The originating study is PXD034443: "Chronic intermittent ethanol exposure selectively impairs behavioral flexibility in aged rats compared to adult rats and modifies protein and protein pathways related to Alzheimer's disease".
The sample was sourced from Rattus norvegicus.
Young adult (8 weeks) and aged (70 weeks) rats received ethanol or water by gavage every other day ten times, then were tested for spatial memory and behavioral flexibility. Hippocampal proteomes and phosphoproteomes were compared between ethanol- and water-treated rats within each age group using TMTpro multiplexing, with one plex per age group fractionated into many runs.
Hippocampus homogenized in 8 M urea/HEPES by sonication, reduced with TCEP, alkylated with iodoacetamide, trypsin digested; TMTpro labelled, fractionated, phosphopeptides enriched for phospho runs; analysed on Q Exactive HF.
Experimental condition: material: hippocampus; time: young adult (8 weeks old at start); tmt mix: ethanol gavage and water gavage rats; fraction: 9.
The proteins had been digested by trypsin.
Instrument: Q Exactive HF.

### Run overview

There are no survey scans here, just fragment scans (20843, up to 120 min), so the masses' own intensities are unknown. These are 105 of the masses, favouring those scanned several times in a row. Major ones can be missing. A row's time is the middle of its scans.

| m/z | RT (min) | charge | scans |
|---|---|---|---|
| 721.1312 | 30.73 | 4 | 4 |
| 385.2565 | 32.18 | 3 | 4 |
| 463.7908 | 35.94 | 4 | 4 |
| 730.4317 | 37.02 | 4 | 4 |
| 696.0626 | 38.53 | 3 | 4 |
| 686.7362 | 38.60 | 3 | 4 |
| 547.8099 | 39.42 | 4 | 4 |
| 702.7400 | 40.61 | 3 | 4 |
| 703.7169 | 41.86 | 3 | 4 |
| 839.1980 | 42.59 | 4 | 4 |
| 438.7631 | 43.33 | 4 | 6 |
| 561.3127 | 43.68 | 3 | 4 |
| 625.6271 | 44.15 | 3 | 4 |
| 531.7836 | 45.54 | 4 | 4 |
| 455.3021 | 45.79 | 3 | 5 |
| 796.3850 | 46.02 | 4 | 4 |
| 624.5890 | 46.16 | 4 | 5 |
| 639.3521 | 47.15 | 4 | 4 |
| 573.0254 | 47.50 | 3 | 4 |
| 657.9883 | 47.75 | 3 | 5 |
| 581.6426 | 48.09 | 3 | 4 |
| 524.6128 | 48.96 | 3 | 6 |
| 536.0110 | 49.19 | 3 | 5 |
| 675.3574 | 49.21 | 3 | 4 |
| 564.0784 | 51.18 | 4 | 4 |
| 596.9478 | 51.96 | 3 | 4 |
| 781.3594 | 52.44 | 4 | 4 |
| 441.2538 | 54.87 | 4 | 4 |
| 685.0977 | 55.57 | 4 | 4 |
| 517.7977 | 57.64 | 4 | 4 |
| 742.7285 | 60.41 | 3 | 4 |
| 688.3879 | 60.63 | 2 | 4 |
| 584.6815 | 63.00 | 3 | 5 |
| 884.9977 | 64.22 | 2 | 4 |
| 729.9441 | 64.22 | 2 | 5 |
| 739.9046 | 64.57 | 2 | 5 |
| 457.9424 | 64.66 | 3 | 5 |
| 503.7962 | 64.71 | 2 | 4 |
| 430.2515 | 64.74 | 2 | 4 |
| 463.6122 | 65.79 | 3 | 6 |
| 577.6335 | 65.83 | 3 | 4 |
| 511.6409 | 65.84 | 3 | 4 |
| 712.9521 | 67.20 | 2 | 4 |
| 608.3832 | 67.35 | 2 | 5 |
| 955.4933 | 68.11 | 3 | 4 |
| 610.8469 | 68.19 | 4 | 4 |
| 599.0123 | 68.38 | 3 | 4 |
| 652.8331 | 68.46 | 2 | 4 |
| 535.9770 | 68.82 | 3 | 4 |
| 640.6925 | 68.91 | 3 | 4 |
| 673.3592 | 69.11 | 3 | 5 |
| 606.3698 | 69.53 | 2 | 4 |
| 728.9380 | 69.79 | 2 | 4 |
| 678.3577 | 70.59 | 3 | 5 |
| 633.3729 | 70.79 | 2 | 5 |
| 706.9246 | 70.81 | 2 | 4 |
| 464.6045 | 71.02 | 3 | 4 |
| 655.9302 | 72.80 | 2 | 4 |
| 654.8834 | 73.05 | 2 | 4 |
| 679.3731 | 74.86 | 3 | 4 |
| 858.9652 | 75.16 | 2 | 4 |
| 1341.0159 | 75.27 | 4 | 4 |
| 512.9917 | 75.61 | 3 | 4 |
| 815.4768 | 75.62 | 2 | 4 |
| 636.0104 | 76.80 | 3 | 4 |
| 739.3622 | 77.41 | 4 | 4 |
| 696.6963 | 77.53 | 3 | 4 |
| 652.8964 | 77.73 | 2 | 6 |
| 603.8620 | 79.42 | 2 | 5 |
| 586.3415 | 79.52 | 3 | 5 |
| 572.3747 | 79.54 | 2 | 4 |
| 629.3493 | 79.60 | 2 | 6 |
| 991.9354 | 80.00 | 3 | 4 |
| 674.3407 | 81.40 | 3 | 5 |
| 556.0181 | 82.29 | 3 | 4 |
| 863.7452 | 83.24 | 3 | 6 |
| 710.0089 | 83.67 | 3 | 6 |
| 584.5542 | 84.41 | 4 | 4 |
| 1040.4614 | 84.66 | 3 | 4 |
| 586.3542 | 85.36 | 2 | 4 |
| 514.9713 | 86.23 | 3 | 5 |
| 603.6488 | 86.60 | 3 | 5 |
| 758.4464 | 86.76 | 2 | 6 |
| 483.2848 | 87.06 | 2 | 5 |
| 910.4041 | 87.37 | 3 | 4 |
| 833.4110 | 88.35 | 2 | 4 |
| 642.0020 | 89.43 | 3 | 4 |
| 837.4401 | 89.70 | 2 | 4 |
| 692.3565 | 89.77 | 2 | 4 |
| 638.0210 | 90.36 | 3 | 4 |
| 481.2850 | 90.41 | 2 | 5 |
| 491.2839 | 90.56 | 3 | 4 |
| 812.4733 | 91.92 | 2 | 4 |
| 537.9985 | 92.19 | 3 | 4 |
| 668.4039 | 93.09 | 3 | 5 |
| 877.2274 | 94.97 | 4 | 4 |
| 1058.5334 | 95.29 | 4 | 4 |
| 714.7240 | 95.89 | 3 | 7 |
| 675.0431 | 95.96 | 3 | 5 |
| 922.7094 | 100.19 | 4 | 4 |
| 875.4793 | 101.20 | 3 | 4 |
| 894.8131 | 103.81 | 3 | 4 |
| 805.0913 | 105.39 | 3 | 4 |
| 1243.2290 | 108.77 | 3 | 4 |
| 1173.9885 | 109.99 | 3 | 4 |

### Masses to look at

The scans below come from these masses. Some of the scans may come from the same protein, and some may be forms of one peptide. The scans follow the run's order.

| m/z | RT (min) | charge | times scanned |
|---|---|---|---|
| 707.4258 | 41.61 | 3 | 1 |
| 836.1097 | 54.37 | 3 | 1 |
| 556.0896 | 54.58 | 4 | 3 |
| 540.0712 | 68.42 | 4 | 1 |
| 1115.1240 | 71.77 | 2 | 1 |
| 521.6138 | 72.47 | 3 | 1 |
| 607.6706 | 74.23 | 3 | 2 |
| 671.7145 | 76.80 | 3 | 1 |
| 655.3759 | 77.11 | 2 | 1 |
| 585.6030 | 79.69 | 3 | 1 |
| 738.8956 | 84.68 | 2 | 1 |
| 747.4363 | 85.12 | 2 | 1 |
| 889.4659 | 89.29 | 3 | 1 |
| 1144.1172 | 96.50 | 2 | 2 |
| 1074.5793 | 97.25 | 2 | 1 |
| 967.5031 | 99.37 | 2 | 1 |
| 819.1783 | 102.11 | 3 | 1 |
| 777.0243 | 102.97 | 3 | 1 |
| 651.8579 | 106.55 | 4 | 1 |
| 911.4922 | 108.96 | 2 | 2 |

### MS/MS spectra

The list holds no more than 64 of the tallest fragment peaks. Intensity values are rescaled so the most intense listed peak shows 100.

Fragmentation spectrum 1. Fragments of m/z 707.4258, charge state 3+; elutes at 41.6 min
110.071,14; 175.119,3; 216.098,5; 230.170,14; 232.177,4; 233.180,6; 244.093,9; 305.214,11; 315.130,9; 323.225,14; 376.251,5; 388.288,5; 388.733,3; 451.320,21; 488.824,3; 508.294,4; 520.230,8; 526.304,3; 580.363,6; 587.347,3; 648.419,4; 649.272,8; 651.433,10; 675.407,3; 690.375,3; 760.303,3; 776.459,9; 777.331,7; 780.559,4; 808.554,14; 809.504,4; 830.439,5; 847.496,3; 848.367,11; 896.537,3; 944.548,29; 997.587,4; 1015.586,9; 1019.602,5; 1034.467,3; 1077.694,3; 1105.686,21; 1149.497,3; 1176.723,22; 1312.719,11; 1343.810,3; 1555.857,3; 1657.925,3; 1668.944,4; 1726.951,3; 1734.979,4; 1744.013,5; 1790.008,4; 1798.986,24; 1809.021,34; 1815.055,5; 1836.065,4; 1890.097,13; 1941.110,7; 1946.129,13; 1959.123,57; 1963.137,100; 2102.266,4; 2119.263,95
Matched peaks:
mz,ion
451.320,y1 +K[+304.2071]
675.407,y3 +AH[+15.9949]
776.459,y4 +T
388.733,y4^2+
847.496,y5 +A
944.548,y6 +P
1015.586,y7 +A
508.294,y7^2+
1312.719,y10 +PAE
376.251,b1 +[+304.2071]-A
808.554,b2 +K[+304.2071]
488.824,b4^2+ +PA
1105.686,b5 +E
1176.723,b6 +A
587.347,y2-NH3
780.559,a2
1077.694,a5
110.071,H immonium
305.214,cleaved tag
Proposed peptide: [+304.2071]-AK[+304.2071]PAEAPATAH[+15.9949]K[+304.2071]
Posterior probability: 75%
Protein: a variant or close relative of Dihydrolipoyllysine-residue succinyltransferase component of 2-oxoglutarate dehydrogenase complex, mitochondrial (Dlst, Q01205), if the peptide is right

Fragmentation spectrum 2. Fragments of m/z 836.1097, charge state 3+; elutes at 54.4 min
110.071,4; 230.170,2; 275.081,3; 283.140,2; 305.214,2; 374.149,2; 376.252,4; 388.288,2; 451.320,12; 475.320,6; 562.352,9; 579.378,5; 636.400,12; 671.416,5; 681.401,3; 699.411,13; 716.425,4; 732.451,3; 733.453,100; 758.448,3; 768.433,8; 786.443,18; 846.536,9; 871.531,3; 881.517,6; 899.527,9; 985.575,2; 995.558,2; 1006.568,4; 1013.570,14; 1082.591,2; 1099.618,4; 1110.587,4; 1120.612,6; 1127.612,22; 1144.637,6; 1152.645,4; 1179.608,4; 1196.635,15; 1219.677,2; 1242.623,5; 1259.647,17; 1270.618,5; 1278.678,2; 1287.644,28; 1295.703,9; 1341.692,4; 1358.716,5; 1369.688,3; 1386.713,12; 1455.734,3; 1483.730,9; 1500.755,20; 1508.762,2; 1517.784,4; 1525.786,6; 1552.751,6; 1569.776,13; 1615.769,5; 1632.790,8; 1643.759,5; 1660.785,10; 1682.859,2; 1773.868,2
Matched peaks:
mz,ion
451.320,y1 +K[+304.2071]
579.378,y2 +Q
636.400,y3 +G
733.453,y4 +P
846.536,y5 +L
1006.568,y6 +C[+57.0215]
1120.612,y7 +N
1219.677,y8 +V
376.252,b1 +[+304.2071]-A
475.320,b2 +V
562.352,b3 +S
699.411,b4 +H
786.443,b5 +S
899.527,b6 +L
1013.570,b7 +N
1127.612,b8 +N
1287.644,b9 +C[+57.0215]
1386.713,b10 +V
1500.755,b11 +N
1660.785,b12 +C[+57.0215]
1773.868,b13 +L
716.425,y4-NH3
681.401,b4-H2O
768.433,b5-H2O
881.517,b6-H2O
995.558,b7-H2O
1110.587,b8-NH3
1270.618,b9-NH3
1369.688,b10-NH3
1483.730,b11-NH3
1643.759,b12-NH3
671.416,a4
758.448,a5
871.531,a6
985.575,a7
1099.618,a8
1259.647,a9
1358.716,a10
1632.790,a12
275.081,internal-NC[+57.0215]
283.140,internal-PGQ
374.149,internal-NC[+57.0215]V
110.071,H immonium
305.214,cleaved tag
Proposed peptide: [+304.2071]-AVSHSLNNC[+57.0215]VNC[+57.0215]LPGQK[+304.2071]
Posterior probability: 99%
Protein: Talin 2 (Tln2, D3ZA84)

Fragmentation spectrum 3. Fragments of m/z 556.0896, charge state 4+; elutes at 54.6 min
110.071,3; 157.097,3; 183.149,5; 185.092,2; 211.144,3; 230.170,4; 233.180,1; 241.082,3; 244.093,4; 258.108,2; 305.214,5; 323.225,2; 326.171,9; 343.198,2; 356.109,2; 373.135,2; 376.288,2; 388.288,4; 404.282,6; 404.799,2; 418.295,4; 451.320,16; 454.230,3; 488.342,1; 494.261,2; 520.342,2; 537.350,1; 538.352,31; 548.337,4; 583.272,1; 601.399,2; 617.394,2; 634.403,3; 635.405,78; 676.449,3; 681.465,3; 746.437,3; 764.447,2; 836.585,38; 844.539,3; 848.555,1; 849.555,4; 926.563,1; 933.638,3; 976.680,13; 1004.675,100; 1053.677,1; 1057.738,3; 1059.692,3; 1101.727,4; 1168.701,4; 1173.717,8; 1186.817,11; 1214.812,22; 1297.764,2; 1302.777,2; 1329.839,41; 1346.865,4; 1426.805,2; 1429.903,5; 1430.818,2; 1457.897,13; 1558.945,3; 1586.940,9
Matched peaks:
mz,ion
451.320,y1 +K[+304.2071]
538.352,y2 +S
635.405,y3 +P
764.447,y4 +E
404.282,b1 +[+304.2071]-V
836.585,b2 +K[+304.2071]
933.638,b3 +P
1004.675,b4 +A
1101.727,b5 +P
1214.812,b6 +I
1329.839,b7 +D
1457.897,b8 +Q
1586.940,b9 +E
520.342,y2-H2O
617.394,y3-H2O
746.437,y4-H2O
376.288,a1
976.680,a4
1186.817,a6
1429.903,a8
1558.945,a9
157.097,internal-PS-CO
183.149,internal-PI-CO
185.092,internal-PS
211.144,internal-PI
244.093,internal-DQ
258.108,internal-QE
326.171,internal-PID
373.135,internal-DQE
454.230,internal-PIDQ
494.261,internal-PAPID
583.272,internal-PIDQE
601.399,internal-K[+304.2071]PA
305.214,cleaved tag
Proposed peptide: [+304.2071]-VK[+304.2071]PAPIDQEPSK[+304.2071]
Posterior probability: 99%
Protein: Serine--tRNA ligase, cytoplasmic (Sars1, Q6P799)

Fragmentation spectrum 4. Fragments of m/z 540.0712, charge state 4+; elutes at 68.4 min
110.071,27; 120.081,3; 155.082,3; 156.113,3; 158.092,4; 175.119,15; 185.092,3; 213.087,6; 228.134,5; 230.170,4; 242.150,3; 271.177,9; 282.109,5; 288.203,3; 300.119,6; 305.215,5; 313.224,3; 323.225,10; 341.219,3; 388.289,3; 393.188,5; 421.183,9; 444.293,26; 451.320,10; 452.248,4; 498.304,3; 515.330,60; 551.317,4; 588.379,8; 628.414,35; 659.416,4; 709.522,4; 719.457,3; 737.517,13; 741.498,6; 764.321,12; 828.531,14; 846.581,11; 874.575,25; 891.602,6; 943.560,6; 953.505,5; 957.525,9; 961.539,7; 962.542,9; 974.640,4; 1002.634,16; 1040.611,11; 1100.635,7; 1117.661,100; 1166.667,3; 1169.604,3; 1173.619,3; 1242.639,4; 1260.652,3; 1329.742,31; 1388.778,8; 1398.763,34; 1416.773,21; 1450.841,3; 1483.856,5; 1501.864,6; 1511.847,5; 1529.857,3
Matched peaks:
mz,ion
175.119,y1 +R
288.203,y2 +L
444.293,y4 +GV
515.330,y5 +A
628.414,y6 +I
741.498,y7 +L
828.531,y8 +S
943.560,y9 +D
1040.611,y10 +P
737.517,b1 +[+304.2071]-K[+304.2071]
874.575,b2 +H
1002.634,b3 +Q
1117.661,b4 +D
1329.742,b6 +PD
1416.773,b7 +S
1529.857,b8 +L
158.092,y1-NH3
271.177,y2-NH3
498.304,y5-NH3
1100.635,b4-NH3
1398.763,b7-H2O
1511.847,b8-H2O
709.522,a1
846.581,a2
974.640,a3
1388.778,a7
1501.864,a8
185.092,internal-DP-CO
213.087,internal-DP
228.134,internal-AGV
242.150,internal-IAG
282.109,internal-PDS-H2O
300.119,internal-PDS
341.219,internal-IAGV
110.071,H immonium
305.215,cleaved tag
Proposed peptide: [+304.2071]-K[+304.2071]HQDPDSLIAGVLR
Posterior probability: 99%
Protein: TBC1 domain family member 17 (Tbc1d17, A6JAS9)

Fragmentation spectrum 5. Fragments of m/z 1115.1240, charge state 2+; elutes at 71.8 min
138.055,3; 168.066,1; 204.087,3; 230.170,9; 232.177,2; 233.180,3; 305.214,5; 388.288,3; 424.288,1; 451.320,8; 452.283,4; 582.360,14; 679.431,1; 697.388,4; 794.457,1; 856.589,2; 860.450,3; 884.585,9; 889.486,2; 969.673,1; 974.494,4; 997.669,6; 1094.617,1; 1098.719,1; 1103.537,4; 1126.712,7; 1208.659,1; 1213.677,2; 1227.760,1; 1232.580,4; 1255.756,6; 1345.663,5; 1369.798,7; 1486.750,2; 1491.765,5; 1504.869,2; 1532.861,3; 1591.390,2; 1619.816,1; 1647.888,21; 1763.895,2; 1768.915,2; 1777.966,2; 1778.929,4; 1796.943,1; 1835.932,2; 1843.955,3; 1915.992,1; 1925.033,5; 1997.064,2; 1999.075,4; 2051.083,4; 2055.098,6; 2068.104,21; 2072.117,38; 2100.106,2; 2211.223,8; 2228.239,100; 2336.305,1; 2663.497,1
Matched peaks:
mz,ion
451.320,y1 +K[+304.2071]
582.360,y2 +M
697.388,y3 +D
860.450,y4 +Y
974.494,y5 +N
1103.537,y6 +E
1232.580,y7 +E
1345.663,y8 +L
1777.966,y9 +K[+304.2071]
889.486,y9^2+
452.283,b1 +[+304.2071]-F
884.585,b2 +K[+304.2071]
997.669,b3 +L
1126.712,b4 +E
1255.756,b5 +E
1369.798,b6 +N
1532.861,b7 +Y
1647.888,b8 +D
1778.929,b9 +M
424.288,a1
856.589,a2
969.673,a3
1098.719,a4
1227.760,a5
1504.869,a7
305.214,cleaved tag
Proposed peptide: [+304.2071]-FK[+304.2071]LEENYDMK[+304.2071]
Posterior probability: 99%
Protein: Serpin B6 (Serpinb6a, A0ABK0LM84)

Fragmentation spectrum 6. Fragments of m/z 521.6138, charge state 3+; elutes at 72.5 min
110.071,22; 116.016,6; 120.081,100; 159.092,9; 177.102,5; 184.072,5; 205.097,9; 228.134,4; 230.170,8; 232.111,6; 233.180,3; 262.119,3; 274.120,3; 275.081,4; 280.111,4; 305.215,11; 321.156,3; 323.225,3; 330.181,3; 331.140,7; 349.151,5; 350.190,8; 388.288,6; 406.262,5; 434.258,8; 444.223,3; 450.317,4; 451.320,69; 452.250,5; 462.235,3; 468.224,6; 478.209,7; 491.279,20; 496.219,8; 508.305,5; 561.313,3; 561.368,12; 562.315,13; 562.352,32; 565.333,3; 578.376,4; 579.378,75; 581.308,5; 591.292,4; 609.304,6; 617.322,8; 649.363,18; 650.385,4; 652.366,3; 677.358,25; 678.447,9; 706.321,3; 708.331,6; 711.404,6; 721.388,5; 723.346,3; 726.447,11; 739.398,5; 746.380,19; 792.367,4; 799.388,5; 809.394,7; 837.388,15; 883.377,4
Matched peaks:
mz,ion
451.320,y1 +K[+304.2071]
579.378,y3 +GA
726.447,y4 +F
434.258,b1 +[+304.2071]-E
491.279,b2 +G
677.358,b3 +W
837.388,b4 +C[+57.0215]
561.368,y3-H2O
562.352,y3-NH3
406.262,a1
649.363,a3
809.394,a4
177.102,internal-FG-CO
205.097,internal-FG
120.081,F immonium
159.092,W immonium
305.215,cleaved tag
Proposed peptide: [+304.2071]-EGWC[+57.0215]FGAK[+304.2071]
Posterior probability: 99%
Protein: Proline dehydrogenase (Prodh, F1MAR6)

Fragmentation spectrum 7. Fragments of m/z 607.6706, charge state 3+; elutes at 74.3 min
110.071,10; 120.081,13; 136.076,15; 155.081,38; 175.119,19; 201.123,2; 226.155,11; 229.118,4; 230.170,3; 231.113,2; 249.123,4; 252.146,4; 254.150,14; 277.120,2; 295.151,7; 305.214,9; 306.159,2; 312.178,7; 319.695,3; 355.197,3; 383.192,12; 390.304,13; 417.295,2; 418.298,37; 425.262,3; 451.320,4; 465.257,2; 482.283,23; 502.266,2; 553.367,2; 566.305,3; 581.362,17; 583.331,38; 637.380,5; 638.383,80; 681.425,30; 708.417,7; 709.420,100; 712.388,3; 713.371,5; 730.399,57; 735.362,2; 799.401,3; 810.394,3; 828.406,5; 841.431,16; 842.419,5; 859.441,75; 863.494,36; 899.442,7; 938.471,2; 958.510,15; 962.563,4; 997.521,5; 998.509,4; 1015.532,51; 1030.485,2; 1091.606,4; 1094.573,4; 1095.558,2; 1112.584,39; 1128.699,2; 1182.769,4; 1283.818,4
Matched peaks:
mz,ion
175.119,y1 +R
312.178,y2 +H
425.262,y3 +L
482.283,y4 +G
583.331,y5 +T
730.399,y6 +F
859.441,y7 +E
958.510,y8 +V
1015.532,y9 +G
1112.584,y10 +P
418.298,b1 +[+304.2071]-I
581.362,b2 +Y
638.383,b3 +G
709.420,b4 +A
863.494,b6 +PG
962.563,b7 +V
1091.606,b8 +E
295.151,y2-NH3
465.257,y4-NH3
566.305,y5-NH3
712.388,y6-H2O
713.371,y6-NH3
841.431,y7-H2O
842.419,y7-NH3
997.521,y9-H2O
998.509,y9-NH3
1094.573,y10-H2O
1095.558,y10-NH3
390.304,a1
553.367,a2
681.425,a4
155.081,internal-PG
201.123,internal-VE-CO
229.118,internal-VE
231.113,internal-FT-H2O
249.123,internal-FT
254.150,internal-PGV
277.120,internal-EF
383.192,internal-PGVE
110.071,H immonium
120.081,F immonium
136.076,Y immonium
305.214,cleaved tag
Proposed peptide: [+304.2071]-IYGAPGVEFTGLHR
Posterior probability: 99%
Protein: Lethal(2) giant larvae protein homolog 1 (Llgl1, Q8K4K5)

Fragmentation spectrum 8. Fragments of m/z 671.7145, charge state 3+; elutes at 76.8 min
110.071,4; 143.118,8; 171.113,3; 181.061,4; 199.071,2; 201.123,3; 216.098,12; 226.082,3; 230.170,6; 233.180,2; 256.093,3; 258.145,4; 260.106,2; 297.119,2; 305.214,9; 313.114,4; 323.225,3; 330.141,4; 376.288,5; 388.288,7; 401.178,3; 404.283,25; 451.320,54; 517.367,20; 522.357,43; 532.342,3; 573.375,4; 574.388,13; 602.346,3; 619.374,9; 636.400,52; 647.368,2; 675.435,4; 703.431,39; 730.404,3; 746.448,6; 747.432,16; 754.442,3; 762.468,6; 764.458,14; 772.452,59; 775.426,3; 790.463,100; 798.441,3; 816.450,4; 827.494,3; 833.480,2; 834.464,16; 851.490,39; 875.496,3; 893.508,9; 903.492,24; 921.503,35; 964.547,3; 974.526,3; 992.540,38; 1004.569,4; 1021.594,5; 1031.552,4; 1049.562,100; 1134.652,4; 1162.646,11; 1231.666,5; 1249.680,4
Matched peaks:
mz,ion
451.320,y1 +K[+304.2071]
522.357,y2 +A
636.400,y3 +N
764.458,y4 +Q
851.490,y5 +S
1021.594,y7 +GI
404.283,b1 +[+304.2071]-V
517.367,b2 +L
574.388,b3 +G
703.431,b4 +E
790.463,b5 +S
921.503,b6 +M
992.540,b7 +A
1049.562,b8 +G
1162.646,b9 +I
1249.680,b10 +S
619.374,y3-NH3
746.448,y4-H2O
747.432,y4-NH3
833.480,y5-H2O
834.464,y5-NH3
1004.569,y7-NH3
772.452,b5-H2O
903.492,b6-H2O
974.526,b7-H2O
1031.552,b8-H2O
1231.666,b10-H2O
376.288,a1
675.435,a4
762.468,a5
893.508,a6
964.547,a7
1134.652,a9
143.118,internal-LG-CO
171.113,internal-LG
201.123,internal-IS
216.098,internal-SQ
258.145,internal-GIS
260.106,internal-MAG
330.141,internal-SQN
401.178,internal-SQNA
305.214,cleaved tag
Proposed peptide: [+304.2071]-VLGESMAGISQNAK[+304.2071]
Posterior probability: 99%
Protein: Talin 2 (Tln2, D3ZA84)

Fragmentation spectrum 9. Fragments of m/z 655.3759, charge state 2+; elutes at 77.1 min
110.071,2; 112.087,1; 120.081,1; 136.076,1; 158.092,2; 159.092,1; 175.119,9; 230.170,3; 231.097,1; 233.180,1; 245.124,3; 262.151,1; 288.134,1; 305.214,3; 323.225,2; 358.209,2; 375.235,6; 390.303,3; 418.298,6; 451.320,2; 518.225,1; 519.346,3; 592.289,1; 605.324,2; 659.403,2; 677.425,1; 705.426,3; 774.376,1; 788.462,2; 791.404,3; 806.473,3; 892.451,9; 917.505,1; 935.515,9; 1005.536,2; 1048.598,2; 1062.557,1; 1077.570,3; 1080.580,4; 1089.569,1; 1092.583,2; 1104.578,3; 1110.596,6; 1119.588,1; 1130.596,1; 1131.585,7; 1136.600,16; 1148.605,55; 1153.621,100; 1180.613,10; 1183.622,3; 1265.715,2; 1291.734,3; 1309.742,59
Matched peaks:
mz,ion
175.119,y1 +R
262.151,y2 +S
375.235,y3 +L
605.324,y5 +TE
791.404,y6 +W
892.451,y7 +T
418.298,b1 +[+304.2071]-I
519.346,b2 +T
705.426,b3 +W
806.473,b4 +T
935.515,b5 +E
1048.598,b6 +L
158.092,y1-NH3
245.124,y2-NH3
358.209,y3-NH3
774.376,y6-NH3
788.462,b4-H2O
917.505,b5-H2O
390.303,a1
677.425,a3
1309.742,prec
112.087,R-NH3 immonium
159.092,W immonium
305.214,cleaved tag
Proposed peptide: [+304.2071]-ITWTELSR
Posterior probability: 99%
Protein: Short chain dehydrogenase/reductase family 39U, member 1 (Sdr39u1, A0A8I6AMY4)

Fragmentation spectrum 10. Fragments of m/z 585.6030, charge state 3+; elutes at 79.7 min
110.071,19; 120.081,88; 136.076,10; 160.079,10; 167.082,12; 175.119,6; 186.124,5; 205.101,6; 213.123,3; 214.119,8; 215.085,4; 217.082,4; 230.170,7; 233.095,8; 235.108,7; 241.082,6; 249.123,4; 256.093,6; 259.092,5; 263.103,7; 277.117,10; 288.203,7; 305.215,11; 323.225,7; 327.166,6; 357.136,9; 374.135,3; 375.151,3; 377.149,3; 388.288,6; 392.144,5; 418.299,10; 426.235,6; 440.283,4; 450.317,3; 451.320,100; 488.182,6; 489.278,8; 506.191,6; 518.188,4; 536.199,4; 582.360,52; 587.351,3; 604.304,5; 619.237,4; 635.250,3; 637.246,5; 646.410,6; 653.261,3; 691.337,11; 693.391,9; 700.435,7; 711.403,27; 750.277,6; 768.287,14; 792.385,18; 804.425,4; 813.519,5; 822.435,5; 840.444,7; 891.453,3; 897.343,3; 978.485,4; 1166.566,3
Matched peaks:
mz,ion
451.320,y1 +K[+304.2071]
582.360,y2 +M
711.403,y3 +E
840.444,y4 +E
233.095,b2 +MT
377.149,b4 +GS
506.191,b5 +E
653.261,b6 +F
768.287,b7 +D
693.391,y3-H2O
822.435,y4-H2O
215.085,b2-H2O
488.182,b5-H2O
635.250,b6-H2O
750.277,b7-H2O
897.343,b8-H2O
205.101,a2
217.082,internal-SE
235.108,internal-FD-CO
241.082,internal-EE-H2O
249.123,internal-EF-CO
259.092,internal-EE
263.103,internal-FD
277.117,internal-EF
374.135,internal-EFD-H2O
375.151,internal-TGSE
392.144,internal-EFD
120.081,F immonium
305.215,cleaved tag
Proposed peptide: MTGSEFDFEEMK[+304.2071]
Posterior probability: 99%
Protein: Rab GDP dissociation inhibitor beta (Gdi2, P50399)

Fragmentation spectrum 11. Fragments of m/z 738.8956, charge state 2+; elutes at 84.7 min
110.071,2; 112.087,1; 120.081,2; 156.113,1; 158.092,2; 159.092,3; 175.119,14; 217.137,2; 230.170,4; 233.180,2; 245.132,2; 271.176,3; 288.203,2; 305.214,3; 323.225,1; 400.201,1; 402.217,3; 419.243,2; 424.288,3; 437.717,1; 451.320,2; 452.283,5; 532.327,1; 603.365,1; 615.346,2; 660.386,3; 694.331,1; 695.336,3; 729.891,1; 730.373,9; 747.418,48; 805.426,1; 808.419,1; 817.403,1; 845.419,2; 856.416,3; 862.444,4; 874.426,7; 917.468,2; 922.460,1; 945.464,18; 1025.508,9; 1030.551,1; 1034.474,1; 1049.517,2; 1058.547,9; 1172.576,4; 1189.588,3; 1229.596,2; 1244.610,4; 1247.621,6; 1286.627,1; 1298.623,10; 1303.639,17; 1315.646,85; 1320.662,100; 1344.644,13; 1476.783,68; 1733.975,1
Matched peaks:
mz,ion
175.119,y1 +R
288.203,y2 +L
419.243,y3 +M
532.327,y4 +I
603.365,y5 +A
660.386,y6 +G
747.418,y7 +S
862.444,y8 +D
1025.508,y9 +Y
452.283,b1 +[+304.2071]-F
615.346,b2 +Y
730.373,b3 +D
817.403,b4 +S
874.426,b5 +G
945.464,b6 +A
1058.547,b7 +I
1189.588,b8 +M
158.092,y1-NH3
271.176,y2-NH3
402.217,y3-NH3
845.419,y8-NH3
856.416,b5-H2O
424.288,a1
917.468,a6
1030.551,a7
729.891,prec-H2O^2+
1476.783,prec
112.087,R-NH3 immonium
120.081,F immonium
305.214,cleaved tag
Proposed peptide: [+304.2071]-FYDSGAIMLR
Posterior probability: 99%
Protein: RUN domain-containing protein 3A (Rundc3a, A6HJI8)

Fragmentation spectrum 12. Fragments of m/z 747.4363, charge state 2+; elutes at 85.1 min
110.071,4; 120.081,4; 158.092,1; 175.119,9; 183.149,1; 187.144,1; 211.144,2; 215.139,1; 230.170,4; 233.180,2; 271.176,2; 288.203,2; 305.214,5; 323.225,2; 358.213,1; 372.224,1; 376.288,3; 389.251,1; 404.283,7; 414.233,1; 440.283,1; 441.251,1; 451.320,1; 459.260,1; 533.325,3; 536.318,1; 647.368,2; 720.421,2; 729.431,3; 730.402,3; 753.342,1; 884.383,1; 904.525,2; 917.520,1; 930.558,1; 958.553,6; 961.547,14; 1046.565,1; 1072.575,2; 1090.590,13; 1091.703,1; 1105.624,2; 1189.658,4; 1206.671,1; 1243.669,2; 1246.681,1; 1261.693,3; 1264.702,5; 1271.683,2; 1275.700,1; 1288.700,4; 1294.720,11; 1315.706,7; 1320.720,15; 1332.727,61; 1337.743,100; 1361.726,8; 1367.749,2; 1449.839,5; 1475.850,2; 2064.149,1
Matched peaks:
mz,ion
175.119,y1 +R
288.203,y2 +L
389.251,y3 +T
536.318,y4 +F
904.525,y8
961.547,y9 +G
1090.590,y10 +E
404.283,b1 +[+304.2071]-V
533.325,b2 +E
647.368,b4 +GG
958.553,b7 +TPL
1105.624,b8 +F
1206.671,b9 +T
158.092,y1-NH3
271.176,y2-NH3
372.224,y3-NH3
729.431,y6-NH3
1072.575,y10-H2O
730.402,b5-H2O
376.288,a1
930.558,a7
358.213,internal-PLF
459.260,internal-TPLF
120.081,F immonium
305.214,cleaved tag
Proposed peptide: [+304.2071]-VEGGTPLFTLR
Posterior probability: 99%
Protein: Dihydrolipoyllysine-residue succinyltransferase component of 2-oxoglutarate dehydrogenase complex, mitochondrial (Dlst, Q01205)

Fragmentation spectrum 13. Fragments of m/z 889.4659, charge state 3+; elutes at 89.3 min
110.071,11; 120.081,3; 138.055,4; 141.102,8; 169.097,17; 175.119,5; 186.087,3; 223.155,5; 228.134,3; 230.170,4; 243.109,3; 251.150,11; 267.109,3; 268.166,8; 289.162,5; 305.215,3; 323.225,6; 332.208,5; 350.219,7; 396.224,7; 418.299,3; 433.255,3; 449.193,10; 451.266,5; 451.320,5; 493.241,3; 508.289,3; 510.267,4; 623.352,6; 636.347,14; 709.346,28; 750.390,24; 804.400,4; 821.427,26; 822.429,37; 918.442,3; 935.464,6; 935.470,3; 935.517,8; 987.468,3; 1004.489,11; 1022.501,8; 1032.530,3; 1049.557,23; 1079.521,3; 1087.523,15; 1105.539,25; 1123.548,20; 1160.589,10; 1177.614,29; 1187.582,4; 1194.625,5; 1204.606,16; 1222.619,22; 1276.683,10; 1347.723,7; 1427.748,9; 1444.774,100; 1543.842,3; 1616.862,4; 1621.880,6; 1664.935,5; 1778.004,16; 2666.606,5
Matched peaks:
mz,ion
175.119,y1 +R
289.162,y3 +GG
449.193,y4 +C[+57.0215]
709.346,y6 +FL
822.429,y7 +L
935.517,y8 +L
1049.557,y9 +N
1177.614,y10 +Q
1276.683,y11 +V
1347.723,y12 +A
1444.774,y13 +P
1543.842,y14 +V
251.150,b2 +HL
350.219,b3 +V
451.266,b4 +T
508.289,b5 +G
636.347,b6 +Q
750.390,b7 +N
821.427,b8 +A
935.470,b9 +N
1022.501,b10 +S
1123.548,b11 +T
1222.619,b12 +V
1032.530,y9-NH3
1160.589,y10-NH3
1427.748,y13-NH3
332.208,b3-H2O
433.255,b4-H2O
804.400,b8-NH3
918.442,b9-NH3
1004.489,b10-H2O
1105.539,b11-H2O
1204.606,b12-H2O
223.155,a2
1194.625,a12
141.102,internal-PA-CO
169.097,internal-PA
186.087,internal-GQ
228.134,internal-VQ
243.109,internal-QN
268.166,internal-VPA
396.224,internal-PAVQ
510.267,internal-PAVQN
623.352,internal-PAVQNL
110.071,H immonium
120.081,F immonium
Proposed peptide: HLVTGQNANSTVPAVQNLLFLC[+57.0215]GGR
Posterior probability: 99%
Protein: Glutamine amidotransferase-like class 1 domain-containing protein 1 (Gatd1, M0R4Z8)

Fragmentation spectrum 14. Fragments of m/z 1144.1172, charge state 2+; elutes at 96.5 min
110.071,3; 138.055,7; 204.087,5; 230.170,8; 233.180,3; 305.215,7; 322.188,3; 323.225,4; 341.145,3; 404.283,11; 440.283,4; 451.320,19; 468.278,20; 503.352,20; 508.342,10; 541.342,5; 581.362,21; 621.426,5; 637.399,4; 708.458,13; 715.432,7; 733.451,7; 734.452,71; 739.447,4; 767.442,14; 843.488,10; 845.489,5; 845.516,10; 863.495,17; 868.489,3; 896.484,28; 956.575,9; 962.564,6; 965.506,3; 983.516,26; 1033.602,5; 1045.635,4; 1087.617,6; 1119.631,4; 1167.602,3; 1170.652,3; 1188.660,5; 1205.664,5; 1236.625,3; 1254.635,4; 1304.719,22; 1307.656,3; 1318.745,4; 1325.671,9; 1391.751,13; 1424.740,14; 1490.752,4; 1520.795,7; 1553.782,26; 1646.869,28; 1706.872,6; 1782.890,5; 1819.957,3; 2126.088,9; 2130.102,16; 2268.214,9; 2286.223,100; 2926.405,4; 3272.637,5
Matched peaks:
mz,ion
451.320,y1 +K[+304.2071]
637.399,y2 +W
734.452,y3 +P
863.495,y4 +E
962.564,y5 +V
1033.602,y6 +A
1304.719,y9 +PSS
1391.751,y10 +S
1520.795,y11 +E
1706.872,y12 +W
1819.957,y13 +L
468.278,b1 +[+304.2071]-Y
581.362,b2 +L
767.442,b3 +W
896.484,b4 +E
983.516,b5 +S
1167.602,b7 +PS
1254.635,b8 +S
1325.671,b9 +A
1424.740,b10 +V
1553.782,b11 +E
845.489,y4-H2O
965.506,b5-H2O
1236.625,b8-H2O
1307.656,b9-H2O
440.283,a1
739.447,a3
868.489,a4
305.215,cleaved tag
Proposed peptide: [+304.2071]-YLWESPSSAVEPWK[+304.2071]
Posterior probability: 99%
Protein: Elongator complex protein 1 (Elp1, Q8VHU4)

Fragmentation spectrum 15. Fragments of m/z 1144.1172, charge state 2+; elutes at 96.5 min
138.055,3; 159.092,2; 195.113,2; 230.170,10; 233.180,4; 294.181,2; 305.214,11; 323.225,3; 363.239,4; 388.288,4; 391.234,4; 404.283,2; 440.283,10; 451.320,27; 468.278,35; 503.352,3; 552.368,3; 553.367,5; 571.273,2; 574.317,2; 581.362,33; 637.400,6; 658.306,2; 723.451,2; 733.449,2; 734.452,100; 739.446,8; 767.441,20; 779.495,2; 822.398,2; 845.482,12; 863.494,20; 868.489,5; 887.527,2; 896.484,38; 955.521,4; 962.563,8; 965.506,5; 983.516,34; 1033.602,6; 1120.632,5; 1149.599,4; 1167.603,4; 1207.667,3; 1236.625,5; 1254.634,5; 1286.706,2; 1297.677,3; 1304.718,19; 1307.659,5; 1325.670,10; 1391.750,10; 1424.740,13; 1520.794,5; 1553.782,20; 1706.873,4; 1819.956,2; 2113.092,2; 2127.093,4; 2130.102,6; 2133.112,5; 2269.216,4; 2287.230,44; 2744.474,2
Same precursor as scan 14 and at about the same time. Shared peaks include scan 14's y4, y5, y6, y9, y10, y11, y12 and y13.
Matched peaks:
mz,ion
451.320,y1 +K[+304.2071]
637.400,y2 +W
734.452,y3 +P
863.494,y4 +E
962.563,y5 +V
1033.602,y6 +A
1120.632,y7 +S
1207.667,y8 +S
1304.718,y9 +P
1391.750,y10 +S
1520.794,y11 +E
1706.873,y12 +W
1819.956,y13 +L
468.278,b1 +[+304.2071]-Y
581.362,b2 +L
767.441,b3 +W
896.484,b4 +E
983.516,b5 +S
1167.603,b7 +PS
1254.634,b8 +S
1325.670,b9 +A
1424.740,b10 +V
1553.782,b11 +E
845.482,y4-H2O
1286.706,y9-H2O
965.506,b5-H2O
1149.599,b7-H2O
1236.625,b8-H2O
1307.659,b9-H2O
440.283,a1
553.367,a2
739.446,a3
868.489,a4
955.521,a5
1297.677,a9
2287.230,prec
571.273,internal-PSSAVE
159.092,W immonium
305.214,cleaved tag
Proposed peptide: [+304.2071]-YLWESPSSAVEPWK[+304.2071]
Posterior probability: 99%
Protein: Elongator complex protein 1 (Elp1, Q8VHU4)

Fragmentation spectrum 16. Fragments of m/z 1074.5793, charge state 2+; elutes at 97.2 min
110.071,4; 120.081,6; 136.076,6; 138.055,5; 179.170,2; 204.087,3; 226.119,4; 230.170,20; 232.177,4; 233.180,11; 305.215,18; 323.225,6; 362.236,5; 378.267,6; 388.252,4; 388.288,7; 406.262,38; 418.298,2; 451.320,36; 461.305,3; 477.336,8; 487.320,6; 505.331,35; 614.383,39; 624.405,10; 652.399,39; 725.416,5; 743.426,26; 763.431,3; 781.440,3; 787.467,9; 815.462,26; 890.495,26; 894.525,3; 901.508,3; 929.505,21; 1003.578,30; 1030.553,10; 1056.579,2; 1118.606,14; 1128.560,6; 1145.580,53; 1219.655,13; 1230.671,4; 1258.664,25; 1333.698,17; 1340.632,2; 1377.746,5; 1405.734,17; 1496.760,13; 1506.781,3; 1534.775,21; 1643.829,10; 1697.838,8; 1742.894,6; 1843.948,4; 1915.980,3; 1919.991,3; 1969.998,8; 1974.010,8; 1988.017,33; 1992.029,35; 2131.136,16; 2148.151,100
Matched peaks:
mz,ion
451.320,y1 +K[+304.2071]
614.383,y2 +Y
743.426,y3 +E
890.495,y4 +F
1003.578,y5 +L
1118.606,y6 +D
1219.655,y7 +T
1333.698,y8 +N
1496.760,y9 +Y
1643.829,y10 +F
1742.894,y11 +V
406.262,b1 +[+304.2071]-T
505.331,b2 +V
652.399,b3 +F
815.462,b4 +Y
929.505,b5 +N
1030.553,b6 +T
1145.580,b7 +D
1258.664,b8 +L
1405.734,b9 +F
1534.775,b10 +E
1697.838,b11 +Y
725.416,y3-H2O
487.320,b2-H2O
1128.560,b7-NH3
378.267,a1
477.336,a2
624.405,a3
787.467,a4
901.508,a5
1230.671,a8
1377.746,a9
1506.781,a10
2148.151,prec
120.081,F immonium
136.076,Y immonium
305.215,cleaved tag
Proposed peptide: [+304.2071]-TVFYNTDLFEYK[+304.2071]
Posterior probability: 99%
Protein: Synaptic vesicle glycoprotein 2A (Sv2a, Q02563)

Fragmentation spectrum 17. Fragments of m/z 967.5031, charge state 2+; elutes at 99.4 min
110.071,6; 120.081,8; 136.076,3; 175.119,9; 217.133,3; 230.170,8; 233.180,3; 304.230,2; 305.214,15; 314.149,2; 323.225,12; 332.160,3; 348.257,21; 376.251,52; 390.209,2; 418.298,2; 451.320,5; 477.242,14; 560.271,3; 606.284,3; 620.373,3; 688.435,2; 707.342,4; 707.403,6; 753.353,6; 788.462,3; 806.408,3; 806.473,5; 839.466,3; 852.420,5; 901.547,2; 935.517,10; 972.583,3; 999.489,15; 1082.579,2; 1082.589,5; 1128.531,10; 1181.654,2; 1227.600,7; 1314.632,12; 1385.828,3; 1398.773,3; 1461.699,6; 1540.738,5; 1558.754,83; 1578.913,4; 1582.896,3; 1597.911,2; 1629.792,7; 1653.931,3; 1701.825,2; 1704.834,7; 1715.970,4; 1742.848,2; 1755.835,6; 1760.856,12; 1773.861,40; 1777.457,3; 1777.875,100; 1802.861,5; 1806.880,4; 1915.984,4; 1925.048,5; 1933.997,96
Matched peaks:
mz,ion
175.119,y1 +R
390.209,y4 +GSA
477.242,y5 +S
606.284,y6 +E
753.353,y7 +F
852.420,y8 +V
999.489,y9 +F
1128.531,y10 +E
1227.600,y11 +V
1314.632,y12 +S
1461.699,y13 +F
1558.754,y14 +P
376.251,b1 +[+304.2071]-A
620.373,b3 +PF
707.403,b4 +S
806.473,b5 +V
935.517,b6 +E
1082.589,b7 +F
1181.654,b8 +V
1540.738,y14-H2O
788.462,b5-H2O
348.257,a1
1933.997,prec
314.149,internal-PFS-H2O
332.160,internal-PFS
560.271,internal-PFSVE
707.342,internal-PFSVEF
120.081,F immonium
305.214,cleaved tag
Proposed peptide: [+304.2071]-APFSVEFVFESGSAR
Posterior probability: 99%
Protein: Mannosyl-oligosaccharide glucosidase (Mogs, O88941)

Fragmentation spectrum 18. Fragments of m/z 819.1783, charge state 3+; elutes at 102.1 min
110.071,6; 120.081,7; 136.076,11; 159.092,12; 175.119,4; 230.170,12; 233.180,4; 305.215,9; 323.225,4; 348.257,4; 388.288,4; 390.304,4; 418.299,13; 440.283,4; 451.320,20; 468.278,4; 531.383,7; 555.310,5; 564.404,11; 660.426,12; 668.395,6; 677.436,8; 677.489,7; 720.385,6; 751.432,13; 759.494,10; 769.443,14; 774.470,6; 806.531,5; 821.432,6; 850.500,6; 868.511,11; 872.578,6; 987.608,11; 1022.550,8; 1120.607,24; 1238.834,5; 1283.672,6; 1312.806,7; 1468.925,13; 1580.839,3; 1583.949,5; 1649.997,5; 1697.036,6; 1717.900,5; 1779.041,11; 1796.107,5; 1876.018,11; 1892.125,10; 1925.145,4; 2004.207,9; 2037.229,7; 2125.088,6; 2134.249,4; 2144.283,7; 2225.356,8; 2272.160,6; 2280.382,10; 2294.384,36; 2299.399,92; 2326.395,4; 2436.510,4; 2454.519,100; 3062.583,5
Matched peaks:
mz,ion
451.320,y1 +K[+304.2071]
564.404,y2 +L
677.489,y3 +L
806.531,y4 +E
1238.834,y5 +K[+304.2071]
1468.925,y7 +TE
1583.949,y8 +D
1697.036,y9 +L
1796.107,y10 +V
1925.145,y11 +E
418.299,b1 +[+304.2071]-L
531.383,b2 +L
660.426,b3 +E
759.494,b4 +V
872.578,b5 +L
987.608,b6 +D
1649.997,b9 +TEK[+304.2071]
1779.041,b10 +E
1892.125,b11 +L
390.304,a1
305.215,cleaved tag
Proposed peptide: [+304.2071]-LLEVLDTEK[+304.2071]ELLK[+304.2071]
Posterior probability: 99%
Protein: Coiled-coil domain-containing protein 91 (Ccdc91, Q6AY97)

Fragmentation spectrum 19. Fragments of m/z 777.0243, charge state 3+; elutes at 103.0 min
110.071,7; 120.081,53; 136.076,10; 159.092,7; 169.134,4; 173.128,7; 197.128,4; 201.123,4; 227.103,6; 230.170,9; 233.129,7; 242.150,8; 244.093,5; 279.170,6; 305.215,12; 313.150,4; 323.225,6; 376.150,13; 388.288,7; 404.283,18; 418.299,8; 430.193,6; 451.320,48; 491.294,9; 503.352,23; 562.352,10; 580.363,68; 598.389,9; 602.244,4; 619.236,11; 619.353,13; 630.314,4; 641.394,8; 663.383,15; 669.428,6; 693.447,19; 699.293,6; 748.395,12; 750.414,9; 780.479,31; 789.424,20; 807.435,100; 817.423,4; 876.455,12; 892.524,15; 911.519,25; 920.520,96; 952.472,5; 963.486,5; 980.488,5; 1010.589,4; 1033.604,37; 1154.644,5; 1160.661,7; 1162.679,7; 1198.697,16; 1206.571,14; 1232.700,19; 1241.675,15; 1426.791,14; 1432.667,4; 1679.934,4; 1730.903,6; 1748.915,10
Matched peaks:
mz,ion
279.170,y2 +FL
491.294,b1 +[+304.2071]-W
619.353,b2 +Q
748.395,b3 +E
876.455,b4 +Q
963.486,b5 +S
1206.571,b7 +QD
1432.667,b9 +PE
120.081,F immonium
136.076,Y immonium
159.092,W immonium
305.215,cleaved tag
Proposed peptide: [+304.2071]-WQEQSQDPEPYDAGDFL
Posterior probability: 99%
Protein: Paladin (Pald1, D3ZCT5)

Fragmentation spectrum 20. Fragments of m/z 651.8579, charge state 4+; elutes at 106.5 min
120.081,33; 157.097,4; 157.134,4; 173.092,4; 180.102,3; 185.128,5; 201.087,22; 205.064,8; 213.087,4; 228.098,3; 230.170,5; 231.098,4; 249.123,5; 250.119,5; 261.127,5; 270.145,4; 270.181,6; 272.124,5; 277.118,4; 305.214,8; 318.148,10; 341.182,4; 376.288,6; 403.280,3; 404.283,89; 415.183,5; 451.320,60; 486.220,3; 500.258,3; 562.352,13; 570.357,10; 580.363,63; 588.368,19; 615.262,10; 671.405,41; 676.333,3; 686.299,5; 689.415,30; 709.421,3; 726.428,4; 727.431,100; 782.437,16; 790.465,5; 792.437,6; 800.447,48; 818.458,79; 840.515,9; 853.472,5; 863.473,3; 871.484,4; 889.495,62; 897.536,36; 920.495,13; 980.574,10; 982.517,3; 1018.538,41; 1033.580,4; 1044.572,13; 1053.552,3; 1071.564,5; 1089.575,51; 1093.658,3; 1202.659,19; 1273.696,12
Matched peaks:
mz,ion
451.320,y1 +K[+304.2071]
580.363,y2 +E
727.431,y3 +F
840.515,y4 +L
897.536,y5 +G
1044.572,y6 +M[+15.9949]
404.283,b1 +[+304.2071]-V
588.368,b3 +PS
689.415,b4 +T
818.458,b5 +E
889.495,b6 +A
1018.538,b7 +E
1089.575,b8 +A
1202.659,b9 +L
1273.696,b10 +A
562.352,y2-H2O
709.421,y3-H2O
980.574,y6-CH4SO
1093.658,y7-CH4SO
570.357,b3-H2O
671.405,b4-H2O
800.447,b5-H2O
871.484,b6-H2O
1071.564,b8-H2O
376.288,a1
790.465,a5
157.134,internal-AL-CO
173.092,internal-EA-CO
185.128,internal-AL
201.087,internal-EA
205.064,internal-M[+15.9949]G
213.087,internal-TE-H2O
231.098,internal-TE
249.123,internal-FE-CO
261.127,internal-LM[+15.9949]
272.124,internal-AEA
277.118,internal-FE
318.148,internal-LM[+15.9949]G
415.183,internal-PSTE
486.220,internal-PSTEA
615.262,internal-PSTEAE
120.081,F immonium
305.214,cleaved tag
Proposed peptide: [+304.2071]-VPSTEAEALASSLM[+15.9949]GLFEK[+304.2071]
Posterior probability: 99%
Protein: Rab GDP dissociation inhibitor beta (Gdi2, P50399)

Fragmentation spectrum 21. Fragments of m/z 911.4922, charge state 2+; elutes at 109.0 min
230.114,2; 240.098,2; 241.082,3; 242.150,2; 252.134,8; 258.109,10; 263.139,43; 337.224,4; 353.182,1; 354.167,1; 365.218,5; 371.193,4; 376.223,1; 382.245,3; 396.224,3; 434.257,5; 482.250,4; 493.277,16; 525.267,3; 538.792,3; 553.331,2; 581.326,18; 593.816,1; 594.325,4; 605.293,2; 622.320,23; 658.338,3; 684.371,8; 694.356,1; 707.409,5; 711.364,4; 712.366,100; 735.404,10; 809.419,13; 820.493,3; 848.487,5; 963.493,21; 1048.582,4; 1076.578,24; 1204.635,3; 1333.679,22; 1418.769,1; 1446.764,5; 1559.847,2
Matched peaks:
mz,ion
263.139,y2 +PF
376.223,y3 +I
434.257,b1 +[+304.2071]-E
581.326,b2 +F
712.366,b3 +M
809.419,b4 +P
963.493,b6 +PG
1076.578,b7 +L
1204.635,b8 +Q
1333.679,b9 +E
1446.764,b10 +L
1559.847,b11 +I
694.356,b3-H2O
553.331,a2
684.371,a3
1048.582,a7
1418.769,a10
230.114,internal-QE-CO
240.098,internal-QE-H2O
242.150,internal-LQ
252.134,internal-PPG
258.109,internal-QE
353.182,internal-LQE-H2O
365.218,internal-PPGL
371.193,internal-LQE
396.224,internal-PGLQ
493.277,internal-PPGLQ
525.267,internal-PGLQE
622.320,internal-PPGLQE
Proposed peptide: [+304.2071]-EFMPPGLQELIPF
Posterior probability: 99%
Protein: Serine--tRNA ligase, cytoplasmic (Sars1, Q6P799)

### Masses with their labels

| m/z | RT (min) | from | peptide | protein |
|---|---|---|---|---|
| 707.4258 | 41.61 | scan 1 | [+304.2071]-AK[+304.2071]PAEAPATAH[+15.9949]K[+304.2071] (uncertain) | a variant or close relative of Dlst, if the peptide is right |
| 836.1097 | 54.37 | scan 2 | [+304.2071]-AVSHSLNNC[+57.0215]VNC[+57.0215]LPGQK[+304.2071] | Tln2 |
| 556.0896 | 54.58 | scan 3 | [+304.2071]-VK[+304.2071]PAPIDQEPSK[+304.2071] | Sars1 |
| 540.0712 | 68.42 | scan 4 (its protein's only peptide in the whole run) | [+304.2071]-K[+304.2071]HQDPDSLIAGVLR | Tbc1d17 (rests on one peptide) |
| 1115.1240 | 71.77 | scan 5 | [+304.2071]-FK[+304.2071]LEENYDMK[+304.2071] | Serpinb6a |
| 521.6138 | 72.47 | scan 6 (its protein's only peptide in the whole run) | [+304.2071]-EGWC[+57.0215]FGAK[+304.2071] | Prodh (rests on one peptide) |
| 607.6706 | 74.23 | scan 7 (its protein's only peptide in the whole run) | [+304.2071]-IYGAPGVEFTGLHR | Llgl1 (rests on one peptide) |
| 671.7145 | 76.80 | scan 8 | [+304.2071]-VLGESMAGISQNAK[+304.2071] | Tln2 |
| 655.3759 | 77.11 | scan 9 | [+304.2071]-ITWTELSR | Sdr39u1 |
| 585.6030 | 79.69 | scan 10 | MTGSEFDFEEMK[+304.2071] | Gdi2 |
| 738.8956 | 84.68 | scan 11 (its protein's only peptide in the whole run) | [+304.2071]-FYDSGAIMLR | Rundc3a (rests on one peptide) |
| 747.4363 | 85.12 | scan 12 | [+304.2071]-VEGGTPLFTLR | Dlst |
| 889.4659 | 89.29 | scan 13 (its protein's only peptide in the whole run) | HLVTGQNANSTVPAVQNLLFLC[+57.0215]GGR | Gatd1 (rests on one peptide) |
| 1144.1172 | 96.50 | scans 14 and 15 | [+304.2071]-YLWESPSSAVEPWK[+304.2071] | Elp1 |
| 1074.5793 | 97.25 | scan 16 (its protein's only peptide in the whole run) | [+304.2071]-TVFYNTDLFEYK[+304.2071] | Sv2a (rests on one peptide) |
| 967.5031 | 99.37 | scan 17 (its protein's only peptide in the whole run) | [+304.2071]-APFSVEFVFESGSAR | Mogs (rests on one peptide) |
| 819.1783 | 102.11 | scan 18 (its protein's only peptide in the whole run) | [+304.2071]-LLEVLDTEK[+304.2071]ELLK[+304.2071] | Ccdc91 (rests on one peptide) |
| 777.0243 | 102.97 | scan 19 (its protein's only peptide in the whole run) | [+304.2071]-WQEQSQDPEPYDAGDFL | Pald1 (rests on one peptide) |
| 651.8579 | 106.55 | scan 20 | [+304.2071]-VPSTEAEALASSLM[+15.9949]GLFEK[+304.2071] | Gdi2 |
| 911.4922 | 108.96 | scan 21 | [+304.2071]-EFMPPGLQELIPF | Sars1 |

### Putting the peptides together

- Scans 2 and 8: 2 peptides of Talin 2 (Tln2, D3ZA84). These scans cover residues 1195-1211 and 1406-1419 of its 2559 residues.
- Scans 3 and 21: 2 peptides of Serine--tRNA ligase, cytoplasmic (Sars1, Q6P799). These scans cover residues 458-482 of its 512 residues.
- Scans 10 and 20: 2 peptides of Rab GDP dissociation inhibitor beta (Gdi2, P50399). These scans cover residues 119-137 and 424-435 of its 445 residues.